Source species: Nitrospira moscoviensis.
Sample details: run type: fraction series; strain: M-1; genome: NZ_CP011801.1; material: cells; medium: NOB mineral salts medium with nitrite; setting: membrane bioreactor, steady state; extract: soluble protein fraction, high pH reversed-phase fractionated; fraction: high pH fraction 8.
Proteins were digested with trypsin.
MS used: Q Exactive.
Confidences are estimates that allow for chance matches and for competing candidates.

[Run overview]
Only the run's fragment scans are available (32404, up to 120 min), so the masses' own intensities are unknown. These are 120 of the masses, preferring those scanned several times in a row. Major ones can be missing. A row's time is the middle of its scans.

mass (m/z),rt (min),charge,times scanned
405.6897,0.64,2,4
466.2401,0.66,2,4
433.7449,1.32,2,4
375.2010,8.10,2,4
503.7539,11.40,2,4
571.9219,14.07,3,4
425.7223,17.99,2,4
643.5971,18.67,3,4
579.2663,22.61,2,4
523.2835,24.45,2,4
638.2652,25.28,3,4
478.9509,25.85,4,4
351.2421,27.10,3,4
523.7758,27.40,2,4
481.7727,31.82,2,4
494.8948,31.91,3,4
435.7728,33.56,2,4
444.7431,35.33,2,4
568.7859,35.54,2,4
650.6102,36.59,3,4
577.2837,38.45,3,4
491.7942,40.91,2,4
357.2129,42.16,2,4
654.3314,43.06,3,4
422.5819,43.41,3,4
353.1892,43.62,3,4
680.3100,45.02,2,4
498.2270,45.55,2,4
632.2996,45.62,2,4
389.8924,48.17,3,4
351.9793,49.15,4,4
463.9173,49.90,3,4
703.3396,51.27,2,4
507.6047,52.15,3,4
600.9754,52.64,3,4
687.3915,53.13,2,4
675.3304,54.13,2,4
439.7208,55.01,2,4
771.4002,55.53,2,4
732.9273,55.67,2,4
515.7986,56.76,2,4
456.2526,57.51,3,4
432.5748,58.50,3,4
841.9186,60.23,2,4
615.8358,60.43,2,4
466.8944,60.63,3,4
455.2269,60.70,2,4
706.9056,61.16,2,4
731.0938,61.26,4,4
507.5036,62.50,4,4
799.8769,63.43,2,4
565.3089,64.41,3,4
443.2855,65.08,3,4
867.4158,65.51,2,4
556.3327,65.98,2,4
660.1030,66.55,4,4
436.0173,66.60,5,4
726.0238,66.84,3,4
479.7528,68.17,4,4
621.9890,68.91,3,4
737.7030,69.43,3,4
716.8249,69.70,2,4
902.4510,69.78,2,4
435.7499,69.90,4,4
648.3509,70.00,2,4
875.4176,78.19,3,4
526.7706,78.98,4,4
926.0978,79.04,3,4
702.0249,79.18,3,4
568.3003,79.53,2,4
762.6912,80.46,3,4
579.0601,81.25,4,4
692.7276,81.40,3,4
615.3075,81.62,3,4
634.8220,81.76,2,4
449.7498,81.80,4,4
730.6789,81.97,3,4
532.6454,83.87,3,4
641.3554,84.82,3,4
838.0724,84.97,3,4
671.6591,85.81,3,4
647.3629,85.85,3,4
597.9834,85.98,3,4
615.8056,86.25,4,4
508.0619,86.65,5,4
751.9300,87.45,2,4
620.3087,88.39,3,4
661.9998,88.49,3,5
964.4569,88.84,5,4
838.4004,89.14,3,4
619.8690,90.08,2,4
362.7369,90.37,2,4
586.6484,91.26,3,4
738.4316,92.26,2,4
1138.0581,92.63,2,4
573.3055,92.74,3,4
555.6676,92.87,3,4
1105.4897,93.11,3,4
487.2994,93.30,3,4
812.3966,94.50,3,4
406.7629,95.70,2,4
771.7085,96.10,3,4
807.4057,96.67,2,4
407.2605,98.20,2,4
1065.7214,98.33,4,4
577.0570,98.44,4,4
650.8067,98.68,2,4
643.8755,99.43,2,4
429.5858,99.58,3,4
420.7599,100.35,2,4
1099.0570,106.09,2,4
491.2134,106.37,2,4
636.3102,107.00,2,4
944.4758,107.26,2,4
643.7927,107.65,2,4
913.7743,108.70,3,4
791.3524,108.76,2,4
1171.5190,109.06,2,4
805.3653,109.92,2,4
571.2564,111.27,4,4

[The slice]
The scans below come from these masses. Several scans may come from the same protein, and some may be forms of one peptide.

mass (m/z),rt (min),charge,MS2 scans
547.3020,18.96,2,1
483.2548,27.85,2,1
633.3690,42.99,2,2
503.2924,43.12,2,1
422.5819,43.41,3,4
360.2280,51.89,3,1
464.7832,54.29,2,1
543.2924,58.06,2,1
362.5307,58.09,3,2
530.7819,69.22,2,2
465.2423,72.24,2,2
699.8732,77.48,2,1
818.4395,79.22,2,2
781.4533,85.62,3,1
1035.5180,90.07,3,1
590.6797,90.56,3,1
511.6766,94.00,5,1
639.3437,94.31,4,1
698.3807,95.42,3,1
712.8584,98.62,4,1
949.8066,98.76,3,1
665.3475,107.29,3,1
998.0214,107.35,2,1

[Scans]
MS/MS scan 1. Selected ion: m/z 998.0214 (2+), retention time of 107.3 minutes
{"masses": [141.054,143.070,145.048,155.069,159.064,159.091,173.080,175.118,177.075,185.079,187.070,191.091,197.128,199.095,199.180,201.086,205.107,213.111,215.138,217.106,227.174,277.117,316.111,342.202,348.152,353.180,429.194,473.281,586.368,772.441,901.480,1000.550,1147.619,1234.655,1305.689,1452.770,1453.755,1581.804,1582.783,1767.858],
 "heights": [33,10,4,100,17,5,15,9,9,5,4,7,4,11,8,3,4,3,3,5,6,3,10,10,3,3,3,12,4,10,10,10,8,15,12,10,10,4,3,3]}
Fragment ions: 159.091 -> imm W, 175.118 -> y1, 199.180 -> a2, 227.174 -> b2, 316.111 -> internal-DAE, 342.202 -> b3, 348.152 -> internal-AEF, 429.194 -> internal-LDAE, 473.281 -> y4, 586.368 -> y5, 772.441 -> y6, 901.480 -> y7, 1000.550 -> y8, 1147.619 -> y9, 1234.655 -> y10, 1305.689 -> y11, 1452.770 -> y12, 1581.804 -> y13, 1767.858 -> y15
Peptide call: ILDAEFASFVEWLGQLR via the M+1 peak [0.99]
Source protein: precorrin-2 dehydrogenase (NITMOv2_1745, A0A0K2GB39)

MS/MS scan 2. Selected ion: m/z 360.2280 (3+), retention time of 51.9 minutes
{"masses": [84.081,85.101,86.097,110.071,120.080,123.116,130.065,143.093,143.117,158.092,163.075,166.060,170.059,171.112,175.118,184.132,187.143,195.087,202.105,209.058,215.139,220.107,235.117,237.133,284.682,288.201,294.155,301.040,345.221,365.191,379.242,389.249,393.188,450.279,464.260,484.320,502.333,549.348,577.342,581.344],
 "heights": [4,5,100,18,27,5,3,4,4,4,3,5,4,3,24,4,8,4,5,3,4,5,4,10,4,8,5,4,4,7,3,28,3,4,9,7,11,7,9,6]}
Fragment ions: 86.097 -> imm L/I, 110.071 -> imm H, 143.117 -> internal-GL-CO, 158.092 -> y1-NH3, 171.112 -> internal-GL, 175.118 -> y1, 187.143 -> internal-LT-CO, 195.087 -> internal-HG, 215.139 -> internal-LT, 237.133 -> b2, 288.201 -> y2, 294.155 -> b3, 365.191 -> internal-HGLG, 389.249 -> y3, 464.260 -> b5, 484.320 -> y4-H2O, 502.333 -> y4, 549.348 -> a6, 577.342 -> b6
Peptide call: VHGLGLLTLR [0.99]
Source protein: Cobyric acid synthase (cobQ, A0A0K2GAR5)

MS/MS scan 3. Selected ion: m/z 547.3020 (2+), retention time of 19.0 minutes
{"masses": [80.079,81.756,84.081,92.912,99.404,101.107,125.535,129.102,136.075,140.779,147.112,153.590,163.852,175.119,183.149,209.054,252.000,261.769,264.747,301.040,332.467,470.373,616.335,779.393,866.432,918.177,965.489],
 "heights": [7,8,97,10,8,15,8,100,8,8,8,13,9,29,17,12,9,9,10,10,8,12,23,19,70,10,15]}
Fragment ions: 84.081 -> imm K-NH3, 101.107 -> a1, 136.075 -> imm Y, 175.119 -> y1, 616.335 -> y6, 779.393 -> y7, 866.432 -> y8, 965.489 -> y9
Peptide call: KVSYGVGVER [0.99]
Source protein: Large ribosomal subunit protein bL19 (rplS, A0A0K2GG95)

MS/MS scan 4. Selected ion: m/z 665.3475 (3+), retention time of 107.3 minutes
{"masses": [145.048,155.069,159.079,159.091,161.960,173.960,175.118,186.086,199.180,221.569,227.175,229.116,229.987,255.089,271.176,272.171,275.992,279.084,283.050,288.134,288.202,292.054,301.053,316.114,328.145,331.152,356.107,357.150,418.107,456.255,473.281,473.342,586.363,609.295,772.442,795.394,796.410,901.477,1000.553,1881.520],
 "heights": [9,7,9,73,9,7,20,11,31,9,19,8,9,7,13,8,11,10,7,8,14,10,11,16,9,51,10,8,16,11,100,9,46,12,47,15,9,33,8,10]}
Fragment ions: 159.091 -> imm W, 175.118 -> y1, 186.086 -> internal-GQ, 199.180 -> a2, 227.175 -> b2, 229.116 -> internal-LD, 271.176 -> y2-NH3, 288.202 -> y2, 316.114 -> internal-DAE, 456.255 -> y4-NH3, 473.281 -> y4, 586.363 -> y5, 772.442 -> y6, 901.477 -> y7, 1000.553 -> y8
Peptide call: ILDAEFASFVEWLGQLR [0.99]
Source protein: precorrin-2 dehydrogenase (NITMOv2_1745, A0A0K2GB39)

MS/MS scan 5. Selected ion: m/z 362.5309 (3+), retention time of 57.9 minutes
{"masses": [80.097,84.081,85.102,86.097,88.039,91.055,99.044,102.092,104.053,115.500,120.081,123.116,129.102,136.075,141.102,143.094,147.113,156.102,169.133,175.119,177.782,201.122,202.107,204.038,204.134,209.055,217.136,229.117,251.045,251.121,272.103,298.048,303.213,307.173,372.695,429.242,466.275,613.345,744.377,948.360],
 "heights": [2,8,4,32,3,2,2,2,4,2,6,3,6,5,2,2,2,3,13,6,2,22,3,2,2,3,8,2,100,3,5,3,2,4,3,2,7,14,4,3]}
Fragment ions: 84.081 -> imm K-NH3, 86.097 -> imm L/I, 88.039 -> a1, 104.053 -> imm M, 120.081 -> imm F, 136.075 -> imm Y, 175.119 -> y1, 201.122 -> a2, 229.117 -> b2, 303.213 -> y2, 307.173 -> y4^2, 372.695 -> y5^2, 429.242 -> y6^2, 466.275 -> y3, 613.345 -> y4, 744.377 -> y5
Peptide call: DLLMFYKR [0.99]
Source protein: CBS domain-containing protein (NITMOv2_1735, A0A0K2GB32)

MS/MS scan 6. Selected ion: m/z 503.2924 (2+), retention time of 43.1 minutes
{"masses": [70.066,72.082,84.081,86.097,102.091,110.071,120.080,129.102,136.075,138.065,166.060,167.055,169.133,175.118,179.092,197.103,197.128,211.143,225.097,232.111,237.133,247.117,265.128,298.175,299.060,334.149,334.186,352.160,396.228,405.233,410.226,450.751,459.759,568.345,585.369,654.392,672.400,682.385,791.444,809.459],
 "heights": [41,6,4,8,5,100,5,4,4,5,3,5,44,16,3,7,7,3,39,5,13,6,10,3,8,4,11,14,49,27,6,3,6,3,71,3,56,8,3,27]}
Fragment ions: 70.066 -> imm P, 72.082 -> imm V, 86.097 -> imm L/I, 110.071 -> imm H, 169.133 -> a2, 175.118 -> y1, 197.103 -> internal-HS-CO, 197.128 -> b2, 211.143 -> internal-PI, 225.097 -> internal-HS, 237.133 -> internal-VH, 298.175 -> internal-SPI, 334.186 -> b3, 396.228 -> y7-H2O^2, 405.233 -> y7^2, 568.345 -> y5-NH3, 585.369 -> y5, 654.392 -> y6-H2O, 672.400 -> y6, 791.444 -> y7-H2O, 809.459 -> y7
Peptide call: PVHSPIVTR [0.95]
Source protein: Large ribosomal subunit protein bL19 (rplS, A0A0K2GG95)

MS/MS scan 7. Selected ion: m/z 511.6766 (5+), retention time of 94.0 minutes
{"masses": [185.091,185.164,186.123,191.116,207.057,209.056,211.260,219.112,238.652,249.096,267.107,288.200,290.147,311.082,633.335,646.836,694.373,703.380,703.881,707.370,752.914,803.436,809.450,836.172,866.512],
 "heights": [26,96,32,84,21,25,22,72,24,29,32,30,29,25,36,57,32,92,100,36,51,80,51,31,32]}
Fragment ions: 646.836 -> y11^2, 694.373 -> y12-H2O^2, 703.380 -> y12^2, 703.881 -> y12^2 13C, 752.914 -> y13^2, 809.450 -> y14^2
Peptide call: ETDLEHVILVLNTIRGDRDFAK [0.60]
Source protein: precorrin-2 dehydrogenase (NITMOv2_1745, A0A0K2GB39), if the peptide is right

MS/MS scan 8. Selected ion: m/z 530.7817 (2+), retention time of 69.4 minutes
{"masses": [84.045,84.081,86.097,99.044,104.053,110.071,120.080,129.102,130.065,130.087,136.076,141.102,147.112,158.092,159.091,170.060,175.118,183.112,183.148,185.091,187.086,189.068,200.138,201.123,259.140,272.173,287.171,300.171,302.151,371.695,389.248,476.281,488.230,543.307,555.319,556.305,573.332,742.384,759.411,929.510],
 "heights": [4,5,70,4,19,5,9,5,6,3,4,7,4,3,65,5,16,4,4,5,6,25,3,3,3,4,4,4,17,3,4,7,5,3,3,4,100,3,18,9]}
Fragment ions: 86.097 -> imm L/I, 104.053 -> imm M, 158.092 -> y1-NH3, 159.091 -> imm W, 175.118 -> y1, 183.112 -> internal-SL-H2O, 185.091 -> internal-PS, 189.068 -> b2, 201.123 -> internal-SL, 259.140 -> y2-NH3, 272.173 -> internal-LW-CO, 287.171 -> y5^2, 300.171 -> internal-LW, 302.151 -> b3, 371.695 -> y6-NH3^2, 389.248 -> y3, 476.281 -> y4, 488.230 -> b4, 555.319 -> y5-H2O, 556.305 -> y5-NH3, 573.332 -> y5, 742.384 -> y6-NH3, 759.411 -> y6, 929.510 -> y8
Peptide call: MGLWPSLTR [0.99]
Source protein: Uncharacterized protein (NITMOv2_3871, A0A0K2GH16)

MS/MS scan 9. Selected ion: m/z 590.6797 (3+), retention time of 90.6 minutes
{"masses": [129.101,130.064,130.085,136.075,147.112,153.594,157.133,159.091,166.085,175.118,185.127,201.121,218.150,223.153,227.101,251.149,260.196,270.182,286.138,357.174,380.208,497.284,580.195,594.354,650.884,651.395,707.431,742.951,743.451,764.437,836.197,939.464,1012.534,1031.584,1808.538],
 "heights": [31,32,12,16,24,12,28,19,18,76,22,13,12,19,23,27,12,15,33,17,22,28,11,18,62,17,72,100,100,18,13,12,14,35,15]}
Fragment ions: 157.133 -> internal-IA-CO, 175.118 -> y1, 185.127 -> internal-IA, 201.121 -> internal-LS, 286.138 -> b3, 357.174 -> b4, 594.354 -> y10^2, 650.884 -> y11^2, 707.431 -> y12^2, 742.951 -> y13^2, 743.451 -> y13^2 13C, 764.437 -> y6, 1031.584 -> y9
Peptide call: GDIALLRPGLSFLIER [0.90]
Source protein: Cobyric acid synthase (cobQ, A0A0K2GAR5)

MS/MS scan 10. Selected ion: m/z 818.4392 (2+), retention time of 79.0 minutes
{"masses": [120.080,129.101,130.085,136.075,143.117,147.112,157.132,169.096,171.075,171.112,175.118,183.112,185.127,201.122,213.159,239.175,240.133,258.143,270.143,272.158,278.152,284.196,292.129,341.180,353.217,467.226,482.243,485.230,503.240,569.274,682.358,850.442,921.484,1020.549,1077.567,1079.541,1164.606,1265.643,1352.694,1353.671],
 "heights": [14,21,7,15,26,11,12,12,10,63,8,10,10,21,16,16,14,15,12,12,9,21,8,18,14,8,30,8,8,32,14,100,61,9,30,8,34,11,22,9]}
Fragment ions: 120.080 -> imm F, 129.101 -> y1-H2O, 130.085 -> y1-NH3, 143.117 -> a2, 147.112 -> y1, 157.132 -> internal-AI-CO, 169.096 -> internal-AP, 171.112 -> b2, 183.112 -> internal-IS-H2O, 185.127 -> internal-AI, 201.122 -> internal-IS, 240.133 -> internal-APA, 258.143 -> internal-LSG, 272.158 -> internal-AIS, 278.152 -> y2, 284.196 -> b3, 292.129 -> internal-SGF, 353.217 -> b4-H2O, 482.243 -> y4, 569.274 -> y5, 682.358 -> y6, 850.442 -> y8, 921.484 -> y9, 1020.549 -> y10, 1077.567 -> y11, 1164.606 -> y12, 1265.643 -> y13, 1352.694 -> y14
Peptide call: VAISTSGVAPALSGFMK [0.99]
Source protein: precorrin-2 dehydrogenase (NITMOv2_1745, A0A0K2GB39)

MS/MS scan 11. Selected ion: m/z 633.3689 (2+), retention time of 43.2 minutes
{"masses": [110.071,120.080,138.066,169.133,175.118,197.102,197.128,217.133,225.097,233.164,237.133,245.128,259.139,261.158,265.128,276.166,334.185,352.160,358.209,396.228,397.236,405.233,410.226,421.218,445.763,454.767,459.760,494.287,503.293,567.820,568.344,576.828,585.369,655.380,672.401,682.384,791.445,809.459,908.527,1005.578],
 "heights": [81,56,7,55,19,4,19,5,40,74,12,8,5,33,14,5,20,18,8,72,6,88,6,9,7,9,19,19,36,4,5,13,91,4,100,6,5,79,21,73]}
Against scan 6, this peptide measures about 260.15 Da heavier. The peaks in common include that scan's y1, y5, y6, y7 and y7^2.
Fragment ions: 110.071 -> imm H, 120.080 -> imm F, 169.133 -> internal-PV-CO, 175.118 -> y1, 197.102 -> internal-HS-CO, 197.128 -> internal-PV, 217.133 -> internal-FP-CO, 225.097 -> internal-HS, 233.164 -> a2, 237.133 -> internal-VH, 245.128 -> internal-FP, 259.139 -> y2-NH3, 261.158 -> b2, 276.166 -> y2, 334.185 -> internal-PVH, 358.209 -> b3, 396.228 -> y7-H2O^2, 405.233 -> y7^2, 421.218 -> internal-PVHS, 445.763 -> y8-H2O^2, 454.767 -> y8^2, 494.287 -> y9-H2O^2, 503.293 -> y9^2, 567.820 -> y10-H2O^2, 568.344 -> y5-NH3, 576.828 -> y10^2, 585.369 -> y5, 655.380 -> y6-NH3, 672.401 -> y6, 791.445 -> y7-H2O, 809.459 -> y7, 908.527 -> y8, 1005.578 -> y9
Peptide call: IFPVHSPIVTR [0.99]
Source protein: Large ribosomal subunit protein bL19 (rplS, A0A0K2GG95)

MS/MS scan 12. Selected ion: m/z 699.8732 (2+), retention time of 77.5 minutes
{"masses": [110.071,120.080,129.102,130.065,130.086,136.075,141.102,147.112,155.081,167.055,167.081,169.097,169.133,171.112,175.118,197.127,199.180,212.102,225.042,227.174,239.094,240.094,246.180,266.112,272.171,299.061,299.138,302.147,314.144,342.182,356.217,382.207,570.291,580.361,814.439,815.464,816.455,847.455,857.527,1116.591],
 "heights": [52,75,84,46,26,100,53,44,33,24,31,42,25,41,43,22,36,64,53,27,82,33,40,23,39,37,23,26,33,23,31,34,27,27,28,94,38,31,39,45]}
Fragment ions: 120.080 -> imm F, 129.102 -> y1-H2O, 130.086 -> y1-NH3, 141.102 -> a2, 147.112 -> y1, 169.097 -> b2, 246.180 -> y2, 266.112 -> b3-NH3, 302.147 -> internal-PGF, 342.182 -> internal-PLM, 570.291 -> internal-PLMLD, 815.464 -> y7
Peptide call: APNPGFPLMLDVK [0.90]
Source protein: precorrin-2 dehydrogenase (NITMOv2_1745, A0A0K2GB39)

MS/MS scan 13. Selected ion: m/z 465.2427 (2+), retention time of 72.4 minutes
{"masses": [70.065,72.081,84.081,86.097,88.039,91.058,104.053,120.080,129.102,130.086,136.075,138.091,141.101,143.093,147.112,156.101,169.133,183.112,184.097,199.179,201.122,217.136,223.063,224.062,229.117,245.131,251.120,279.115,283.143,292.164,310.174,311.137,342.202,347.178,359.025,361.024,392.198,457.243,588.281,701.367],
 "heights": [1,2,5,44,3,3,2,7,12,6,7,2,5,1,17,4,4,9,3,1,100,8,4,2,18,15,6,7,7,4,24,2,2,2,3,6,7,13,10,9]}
Against scan 5, this peptide measures about 156.10 Da lighter. The peaks in common include that scan's b2. Shifted by that mass: scan 5's y2 to 147.112 (y1 here), y3 to 310.174 (y2 here), y4 to 457.243 (y3 here), y5 to 588.281 (y4 here).
Fragment ions: 84.081 -> imm K-NH3, 86.097 -> imm L/I, 88.039 -> a1, 104.053 -> imm M, 120.080 -> imm F, 129.102 -> y1-H2O, 130.086 -> y1-NH3, 136.075 -> imm Y, 147.112 -> y1, 201.122 -> a2, 217.136 -> internal-LM-CO, 229.117 -> b2, 245.131 -> internal-LM, 251.120 -> internal-MF-CO, 279.115 -> internal-MF, 283.143 -> internal-FY-CO, 292.164 -> y2-H2O, 310.174 -> y2, 311.137 -> internal-FY, 342.202 -> b3, 392.198 -> internal-LMF, 457.243 -> y3, 588.281 -> y4, 701.367 -> y5
Peptide call: DLLMFYK [0.99]
Source protein: CBS domain-containing protein (NITMOv2_1735, A0A0K2GB32)

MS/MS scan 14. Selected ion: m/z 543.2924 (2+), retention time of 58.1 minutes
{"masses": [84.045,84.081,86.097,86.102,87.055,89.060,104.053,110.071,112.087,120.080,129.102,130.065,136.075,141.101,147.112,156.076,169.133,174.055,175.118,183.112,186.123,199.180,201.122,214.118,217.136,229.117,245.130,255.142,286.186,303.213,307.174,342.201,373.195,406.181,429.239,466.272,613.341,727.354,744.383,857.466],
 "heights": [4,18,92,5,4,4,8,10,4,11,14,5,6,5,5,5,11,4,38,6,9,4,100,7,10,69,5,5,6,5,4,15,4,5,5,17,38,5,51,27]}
Same neutral mass as scan 5, in a different charge state and at about the same time. Recurring here: that scan's b2, y1, y2, y3, y4, y4^2, y5 and y6^2.
Fragment ions: 84.081 -> imm K-NH3, 86.097 -> imm L/I, 104.053 -> imm M, 112.087 -> imm R-NH3, 120.080 -> imm F, 136.075 -> imm Y, 175.118 -> y1, 201.122 -> a2, 217.136 -> internal-LM-CO, 229.117 -> b2, 245.130 -> internal-LM, 286.186 -> y2-NH3, 303.213 -> y2, 307.174 -> y4^2, 342.201 -> b3, 429.239 -> y6^2, 466.272 -> y3, 613.341 -> y4, 727.354 -> y5-NH3, 744.383 -> y5, 857.466 -> y6
Peptide call: DLLMFYKR [0.99]
Source protein: CBS domain-containing protein (NITMOv2_1735, A0A0K2GB32)

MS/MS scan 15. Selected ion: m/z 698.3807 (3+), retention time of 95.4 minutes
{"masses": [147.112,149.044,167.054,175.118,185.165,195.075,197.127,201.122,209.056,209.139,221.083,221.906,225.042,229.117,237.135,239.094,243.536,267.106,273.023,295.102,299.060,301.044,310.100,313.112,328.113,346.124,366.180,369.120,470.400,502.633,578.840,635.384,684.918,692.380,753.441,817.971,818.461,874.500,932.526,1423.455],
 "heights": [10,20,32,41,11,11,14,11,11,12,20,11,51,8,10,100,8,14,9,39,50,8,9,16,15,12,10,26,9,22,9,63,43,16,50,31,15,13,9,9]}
Fragment ions: 175.118 -> y1, 328.113 -> b3-H2O, 346.124 -> b3, 578.840 -> y10^2, 635.384 -> y11^2, 684.918 -> y12^2, 692.380 -> p-H2O^3, 753.441 -> y13^2, 817.971 -> y14^2, 874.500 -> y15^2
Peptide call: ETDLEHVILVLNTIRGDR [0.90]
Source protein: precorrin-2 dehydrogenase (NITMOv2_1745, A0A0K2GB39)

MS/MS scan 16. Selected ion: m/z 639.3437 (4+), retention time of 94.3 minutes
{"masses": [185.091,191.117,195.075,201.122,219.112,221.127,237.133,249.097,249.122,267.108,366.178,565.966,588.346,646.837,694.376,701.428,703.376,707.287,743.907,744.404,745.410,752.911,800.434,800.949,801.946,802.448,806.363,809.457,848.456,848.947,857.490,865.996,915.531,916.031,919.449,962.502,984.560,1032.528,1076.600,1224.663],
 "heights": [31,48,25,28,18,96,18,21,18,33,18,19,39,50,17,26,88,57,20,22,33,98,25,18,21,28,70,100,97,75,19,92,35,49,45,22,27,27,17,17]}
Relative to scan 15, the neutral mass is about 461.23 Da heavier. Moved by the same mass, divided by the ion's charge: that scan's y10^2 to 809.457 (y14^2 here), y11^2 to 865.996 (y15^2 here), y12^2 to 915.531 (y16^2 here).
Fragment ions: 191.117 -> internal-FA-CO, 201.122 -> y2-NH3, 219.112 -> internal-FA, 237.133 -> internal-HV, 249.097 -> internal-EH-H2O, 267.108 -> internal-EH, 366.178 -> internal-EHV, 646.837 -> y11^2, 694.376 -> y12-H2O^2, 703.376 -> y12^2, 743.907 -> y13-H2O^2, 744.404 -> y13-NH3^2, 752.911 -> y13^2, 806.363 -> b7-H2O, 809.457 -> y14^2, 857.490 -> y15-NH3^2, 865.996 -> y15^2, 915.531 -> y16^2, 916.031 -> y16^2 13C, 919.449 -> b8-H2O, 1032.528 -> b9-H2O
Peptide call: ETDLEHVILVLNTIRGDRDFAK [0.90]
Source protein: precorrin-2 dehydrogenase (NITMOv2_1745, A0A0K2GB39)

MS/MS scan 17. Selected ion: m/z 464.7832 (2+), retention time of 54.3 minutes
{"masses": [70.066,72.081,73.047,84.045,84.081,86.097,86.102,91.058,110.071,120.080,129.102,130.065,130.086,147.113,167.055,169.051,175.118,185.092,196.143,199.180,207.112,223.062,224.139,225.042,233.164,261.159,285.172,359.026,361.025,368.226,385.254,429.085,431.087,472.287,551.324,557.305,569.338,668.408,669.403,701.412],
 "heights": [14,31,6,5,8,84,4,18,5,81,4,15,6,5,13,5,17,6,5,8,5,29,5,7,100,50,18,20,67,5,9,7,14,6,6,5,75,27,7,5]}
Fragment ions: 70.066 -> imm P, 72.081 -> imm V, 86.097 -> imm L/I, 120.080 -> imm F, 175.118 -> y1, 185.092 -> internal-PS, 233.164 -> a2, 261.159 -> b2, 285.172 -> y5^2, 368.226 -> y3-NH3, 385.254 -> y3, 472.287 -> y4, 551.324 -> y5-H2O, 569.338 -> y5, 668.408 -> y6
Peptide call: FIVPSPIR [0.99]
Source protein: Transcriptional regulator MraZ (mraZ, A0A0K2G8V8)

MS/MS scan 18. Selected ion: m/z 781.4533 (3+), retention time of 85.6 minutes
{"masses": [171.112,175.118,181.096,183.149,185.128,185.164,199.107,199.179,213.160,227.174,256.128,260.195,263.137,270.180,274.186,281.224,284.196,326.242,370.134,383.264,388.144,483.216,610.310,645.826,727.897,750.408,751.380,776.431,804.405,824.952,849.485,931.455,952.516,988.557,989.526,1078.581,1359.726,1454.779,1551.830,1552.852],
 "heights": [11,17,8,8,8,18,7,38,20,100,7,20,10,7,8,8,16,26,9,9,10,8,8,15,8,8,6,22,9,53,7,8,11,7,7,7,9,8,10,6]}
Fragment ions: 171.112 -> internal-IG, 181.096 -> internal-PT-H2O, 185.164 -> internal-LV-CO, 199.107 -> internal-PT, 199.179 -> a2, 213.160 -> internal-LV, 227.174 -> b2, 256.128 -> internal-GPT, 260.195 -> y2, 270.180 -> internal-VIG, 284.196 -> internal-AVL, 326.242 -> b3, 383.264 -> internal-LVIG, 727.897 -> y14^2, 776.431 -> y15^2, 824.952 -> y16^2, 952.516 -> y19^2, 1454.779 -> y14, 1551.830 -> y15
Peptide call: ILVIGPTPPPFHGVSVATEAVLK [0.90]
Source protein: Putative Phosphatidylinositol alpha-mannosyltransferase (NITMOv2_4776, A0A0K2GJW3)

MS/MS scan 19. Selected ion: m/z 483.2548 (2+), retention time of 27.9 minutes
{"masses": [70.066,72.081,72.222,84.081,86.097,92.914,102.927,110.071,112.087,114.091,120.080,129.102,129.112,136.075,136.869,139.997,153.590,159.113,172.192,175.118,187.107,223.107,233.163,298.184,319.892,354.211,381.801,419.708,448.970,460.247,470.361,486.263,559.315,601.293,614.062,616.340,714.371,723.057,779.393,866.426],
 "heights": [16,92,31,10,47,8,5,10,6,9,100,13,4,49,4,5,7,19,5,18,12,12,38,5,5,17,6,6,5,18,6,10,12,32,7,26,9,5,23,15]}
Compared with scan 3, the neutral mass is about 128.09 Da lighter. The peaks in common include that scan's y1, y6, y7 and y8.
Fragment ions: 72.081 -> imm V, 112.087 -> imm R-NH3, 129.112 -> imm R, 136.075 -> imm Y, 159.113 -> a2, 175.118 -> y1, 187.107 -> b2, 460.247 -> y4, 559.315 -> y5, 616.340 -> y6, 779.393 -> y7, 866.426 -> y8
Peptide call: VSYGVGVER [0.99]
Source protein: Large ribosomal subunit protein bL19 (rplS, A0A0K2GG95)

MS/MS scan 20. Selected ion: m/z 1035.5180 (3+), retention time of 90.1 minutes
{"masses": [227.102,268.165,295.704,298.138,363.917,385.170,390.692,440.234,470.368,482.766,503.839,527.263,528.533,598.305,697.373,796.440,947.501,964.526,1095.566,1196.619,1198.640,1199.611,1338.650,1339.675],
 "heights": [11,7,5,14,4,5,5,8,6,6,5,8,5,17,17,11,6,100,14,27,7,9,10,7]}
Fragment ions: 227.102 -> internal-PE, 268.165 -> internal-PAV, 298.138 -> b3-NH3, 385.170 -> internal-PEAS, 440.234 -> y4, 482.766 -> y10^2, 527.263 -> y5, 598.305 -> y6, 697.373 -> y7, 796.440 -> y8, 947.501 -> y10-NH3, 964.526 -> y10, 1095.566 -> y11, 1196.619 -> y12, 1338.650 -> b11
Peptide call: EKGFLLWSVDYPEASSVTMPAVVASGHAR [0.90]
Source protein: precorrin-2 dehydrogenase (NITMOv2_1745, A0A0K2GB39)

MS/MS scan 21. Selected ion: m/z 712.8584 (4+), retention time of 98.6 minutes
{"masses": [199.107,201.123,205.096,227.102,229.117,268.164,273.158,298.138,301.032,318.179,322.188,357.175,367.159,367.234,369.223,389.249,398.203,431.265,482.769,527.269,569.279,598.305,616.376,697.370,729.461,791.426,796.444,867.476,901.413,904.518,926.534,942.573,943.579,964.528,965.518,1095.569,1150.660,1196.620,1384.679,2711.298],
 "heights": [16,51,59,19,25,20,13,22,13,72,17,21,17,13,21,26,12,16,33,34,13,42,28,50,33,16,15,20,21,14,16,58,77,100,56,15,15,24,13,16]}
Fragment ions: 199.107 -> internal-PE-CO, 201.123 -> internal-VT, 205.096 -> b2, 227.102 -> internal-PE, 268.164 -> internal-PAV, 298.138 -> internal-PEA, 318.179 -> b3, 367.234 -> internal-PAVV, 431.265 -> b4, 482.769 -> y10^2, 527.269 -> y5, 598.305 -> y6, 697.370 -> y7, 796.444 -> y8, 867.476 -> y9, 964.528 -> y10, 1095.569 -> y11, 1196.620 -> y12
Peptide call: GFLLWSVDYPEASSVTMPAVVASGHAR via the M+1 peak [0.90]
Source protein: precorrin-2 dehydrogenase (NITMOv2_1745, A0A0K2GB39)

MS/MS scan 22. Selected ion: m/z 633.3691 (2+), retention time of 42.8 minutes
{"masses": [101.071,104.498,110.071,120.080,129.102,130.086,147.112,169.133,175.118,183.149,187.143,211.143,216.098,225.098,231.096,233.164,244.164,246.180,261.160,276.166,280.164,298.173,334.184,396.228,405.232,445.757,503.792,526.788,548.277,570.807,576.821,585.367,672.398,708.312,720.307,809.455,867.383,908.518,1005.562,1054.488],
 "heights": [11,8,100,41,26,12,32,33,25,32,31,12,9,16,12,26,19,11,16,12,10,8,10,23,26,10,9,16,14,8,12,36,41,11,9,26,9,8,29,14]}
The same precursor as scan 11 and at about the same time. The peaks in common include scan 11's y2, y5, y6, y7, y7^2, y8, y9 and y10^2.
Fragment ions: 110.071 -> imm H, 120.080 -> imm F, 175.118 -> y1, 183.149 -> internal-PI-CO, 211.143 -> internal-PI, 225.098 -> internal-HS, 233.164 -> a2, 261.160 -> b2, 276.166 -> y2, 280.164 -> internal-SPI-H2O, 298.173 -> internal-SPI, 334.184 -> internal-PVH, 396.228 -> y7-H2O^2, 405.232 -> y7^2, 445.757 -> y8-H2O^2, 576.821 -> y10^2, 585.367 -> y5, 672.398 -> y6, 809.455 -> y7, 908.518 -> y8, 1005.562 -> y9
Peptide call: IFPVHSPIVTR [0.99]
Source protein: Large ribosomal subunit protein bL19 (rplS, A0A0K2GG95)

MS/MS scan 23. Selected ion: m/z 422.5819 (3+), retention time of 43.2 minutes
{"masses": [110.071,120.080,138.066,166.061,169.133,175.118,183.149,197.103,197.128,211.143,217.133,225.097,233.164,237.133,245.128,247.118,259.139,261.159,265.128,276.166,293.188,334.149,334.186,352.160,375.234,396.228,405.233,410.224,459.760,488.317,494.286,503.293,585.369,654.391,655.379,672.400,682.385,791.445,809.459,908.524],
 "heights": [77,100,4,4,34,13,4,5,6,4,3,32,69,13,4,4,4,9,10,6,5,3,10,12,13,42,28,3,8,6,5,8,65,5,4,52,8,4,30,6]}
Same neutral mass as scan 22, in a different charge state and at about the same time. The peaks in common include that scan's b2, y1, y2, y5, y6, y7, y7^2 and y8.
Fragment ions: 110.071 -> imm H, 120.080 -> imm F, 169.133 -> internal-PV-CO, 175.118 -> y1, 183.149 -> internal-PI-CO, 197.103 -> internal-HS-CO, 197.128 -> internal-PV, 211.143 -> internal-PI, 217.133 -> internal-FP-CO, 225.097 -> internal-HS, 233.164 -> a2, 237.133 -> internal-VH, 245.128 -> internal-FP, 259.139 -> y2-NH3, 261.159 -> b2, 276.166 -> y2, 293.188 -> y5^2, 334.186 -> internal-PVH, 375.234 -> y3, 396.228 -> y7-H2O^2, 405.233 -> y7^2, 488.317 -> y4, 494.286 -> y9-H2O^2, 503.293 -> y9^2, 585.369 -> y5, 654.391 -> y6-H2O, 655.379 -> y6-NH3, 672.400 -> y6, 791.445 -> y7-H2O, 809.459 -> y7, 908.524 -> y8
Peptide call: IFPVHSPIVTR [0.99]
Source protein: Large ribosomal subunit protein bL19 (rplS, A0A0K2GG95)

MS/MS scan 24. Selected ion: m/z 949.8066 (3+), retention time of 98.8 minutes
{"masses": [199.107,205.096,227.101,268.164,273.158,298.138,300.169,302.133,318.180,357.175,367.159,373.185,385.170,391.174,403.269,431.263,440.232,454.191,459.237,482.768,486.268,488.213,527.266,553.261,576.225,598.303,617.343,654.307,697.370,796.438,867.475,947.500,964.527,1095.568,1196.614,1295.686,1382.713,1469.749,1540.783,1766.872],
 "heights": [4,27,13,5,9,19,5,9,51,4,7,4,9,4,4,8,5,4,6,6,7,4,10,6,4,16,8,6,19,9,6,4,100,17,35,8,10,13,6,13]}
Relative to scan 20, the neutral mass is about 257.13 Da lighter. The peaks in common include that scan's y5, y6, y7, y8, y10, y10^2, y11 and y12.
Fragment ions: 199.107 -> internal-PE-CO, 205.096 -> b2, 227.101 -> internal-PE, 268.164 -> internal-PAV, 298.138 -> internal-PEA, 300.169 -> b3-H2O, 302.133 -> internal-SVD, 318.180 -> b3, 373.185 -> internal-WSV, 385.170 -> internal-PEAS, 403.269 -> a4, 431.263 -> b4, 440.232 -> y4, 482.768 -> y10^2, 486.268 -> internal-LWSV, 488.213 -> internal-WSVD, 527.266 -> y5, 598.303 -> y6, 617.343 -> b5, 697.370 -> y7, 796.438 -> y8, 867.475 -> y9, 947.500 -> y10-NH3, 964.527 -> y10, 1095.568 -> y11, 1196.614 -> y12, 1295.686 -> y13, 1382.713 -> y14, 1469.749 -> y15, 1540.783 -> y16, 1766.872 -> y18
Peptide call: GFLLWSVDYPEASSVTMPAVVASGHAR [0.99]
Source protein: precorrin-2 dehydrogenase (NITMOv2_1745, A0A0K2GB39)

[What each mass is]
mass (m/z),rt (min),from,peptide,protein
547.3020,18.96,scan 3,KVSYGVGVER,rplS
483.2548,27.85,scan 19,VSYGVGVER,rplS
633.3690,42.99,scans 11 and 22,IFPVHSPIVTR,rplS
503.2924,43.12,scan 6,PVHSPIVTR,rplS
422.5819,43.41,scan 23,IFPVHSPIVTR,rplS
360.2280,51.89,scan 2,VHGLGLLTLR,cobQ
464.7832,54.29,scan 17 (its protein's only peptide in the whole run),FIVPSPIR,mraZ (rests on one peptide)
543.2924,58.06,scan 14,DLLMFYKR,CBS domain-containing protein (A0A0K2GB32)
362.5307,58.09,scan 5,DLLMFYKR,CBS domain-containing protein (A0A0K2GB32)
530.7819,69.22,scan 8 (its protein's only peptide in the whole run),MGLWPSLTR,Uncharacterized protein (A0A0K2GH16) (rests on one peptide)
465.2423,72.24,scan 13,DLLMFYK,CBS domain-containing protein (A0A0K2GB32)
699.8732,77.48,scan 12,APNPGFPLMLDVK,precorrin-2 dehydrogenase (A0A0K2GB39)
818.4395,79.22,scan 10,VAISTSGVAPALSGFMK,precorrin-2 dehydrogenase (A0A0K2GB39)
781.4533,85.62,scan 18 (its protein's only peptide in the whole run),ILVIGPTPPPFHGVSVATEAVLK,Putative Phosphatidylinositol alpha-mannosyltransferase (A0A0K2GJW3) (rests on one peptide)
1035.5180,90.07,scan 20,EKGFLLWSVDYPEASSVTMPAVVASGHAR,precorrin-2 dehydrogenase (A0A0K2GB39)
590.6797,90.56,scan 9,GDIALLRPGLSFLIER,cobQ
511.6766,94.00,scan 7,ETDLEHVILVLNTIRGDRDFAK (uncertain),"precorrin-2 dehydrogenase (A0A0K2GB39), if the peptide is right"
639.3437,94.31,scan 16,ETDLEHVILVLNTIRGDRDFAK,precorrin-2 dehydrogenase (A0A0K2GB39)
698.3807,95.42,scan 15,ETDLEHVILVLNTIRGDR,precorrin-2 dehydrogenase (A0A0K2GB39)
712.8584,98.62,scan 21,GFLLWSVDYPEASSVTMPAVVASGHAR via the M+1 peak,precorrin-2 dehydrogenase (A0A0K2GB39)
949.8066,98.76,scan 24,GFLLWSVDYPEASSVTMPAVVASGHAR,precorrin-2 dehydrogenase (A0A0K2GB39)
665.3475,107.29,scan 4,ILDAEFASFVEWLGQLR,precorrin-2 dehydrogenase (A0A0K2GB39)
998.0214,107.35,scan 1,ILDAEFASFVEWLGQLR via the M+1 peak,precorrin-2 dehydrogenase (A0A0K2GB39)

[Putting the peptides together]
- Scans 1, 4, 10, 12, 15, 16, 20, 21 and 24: 7 peptides of precorrin-2 dehydrogenase (NITMOv2_1745, A0A0K2GB39). These scans cover residues 2-14, 70-91, 99-144 and 150-166 of its 217 residues. Scan 7 may belong here too.
- Scans 2 and 9: 2 peptides of Cobyric acid synthase (cobQ, A0A0K2GAR5). These scans cover residues 201-216 and 358-367 of its 512 residues.
- Scans 3, 6, 11, 19, 22 and 23: 4 peptides of Large ribosomal subunit protein bL19 (rplS, A0A0K2GG95). These scans cover residues 62-82 of its 134 residues.
- Scans 5, 13 and 14: 2 peptides of CBS domain-containing protein (NITMOv2_1735, A0A0K2GB32). These scans cover residues 118-125 of its 144 residues.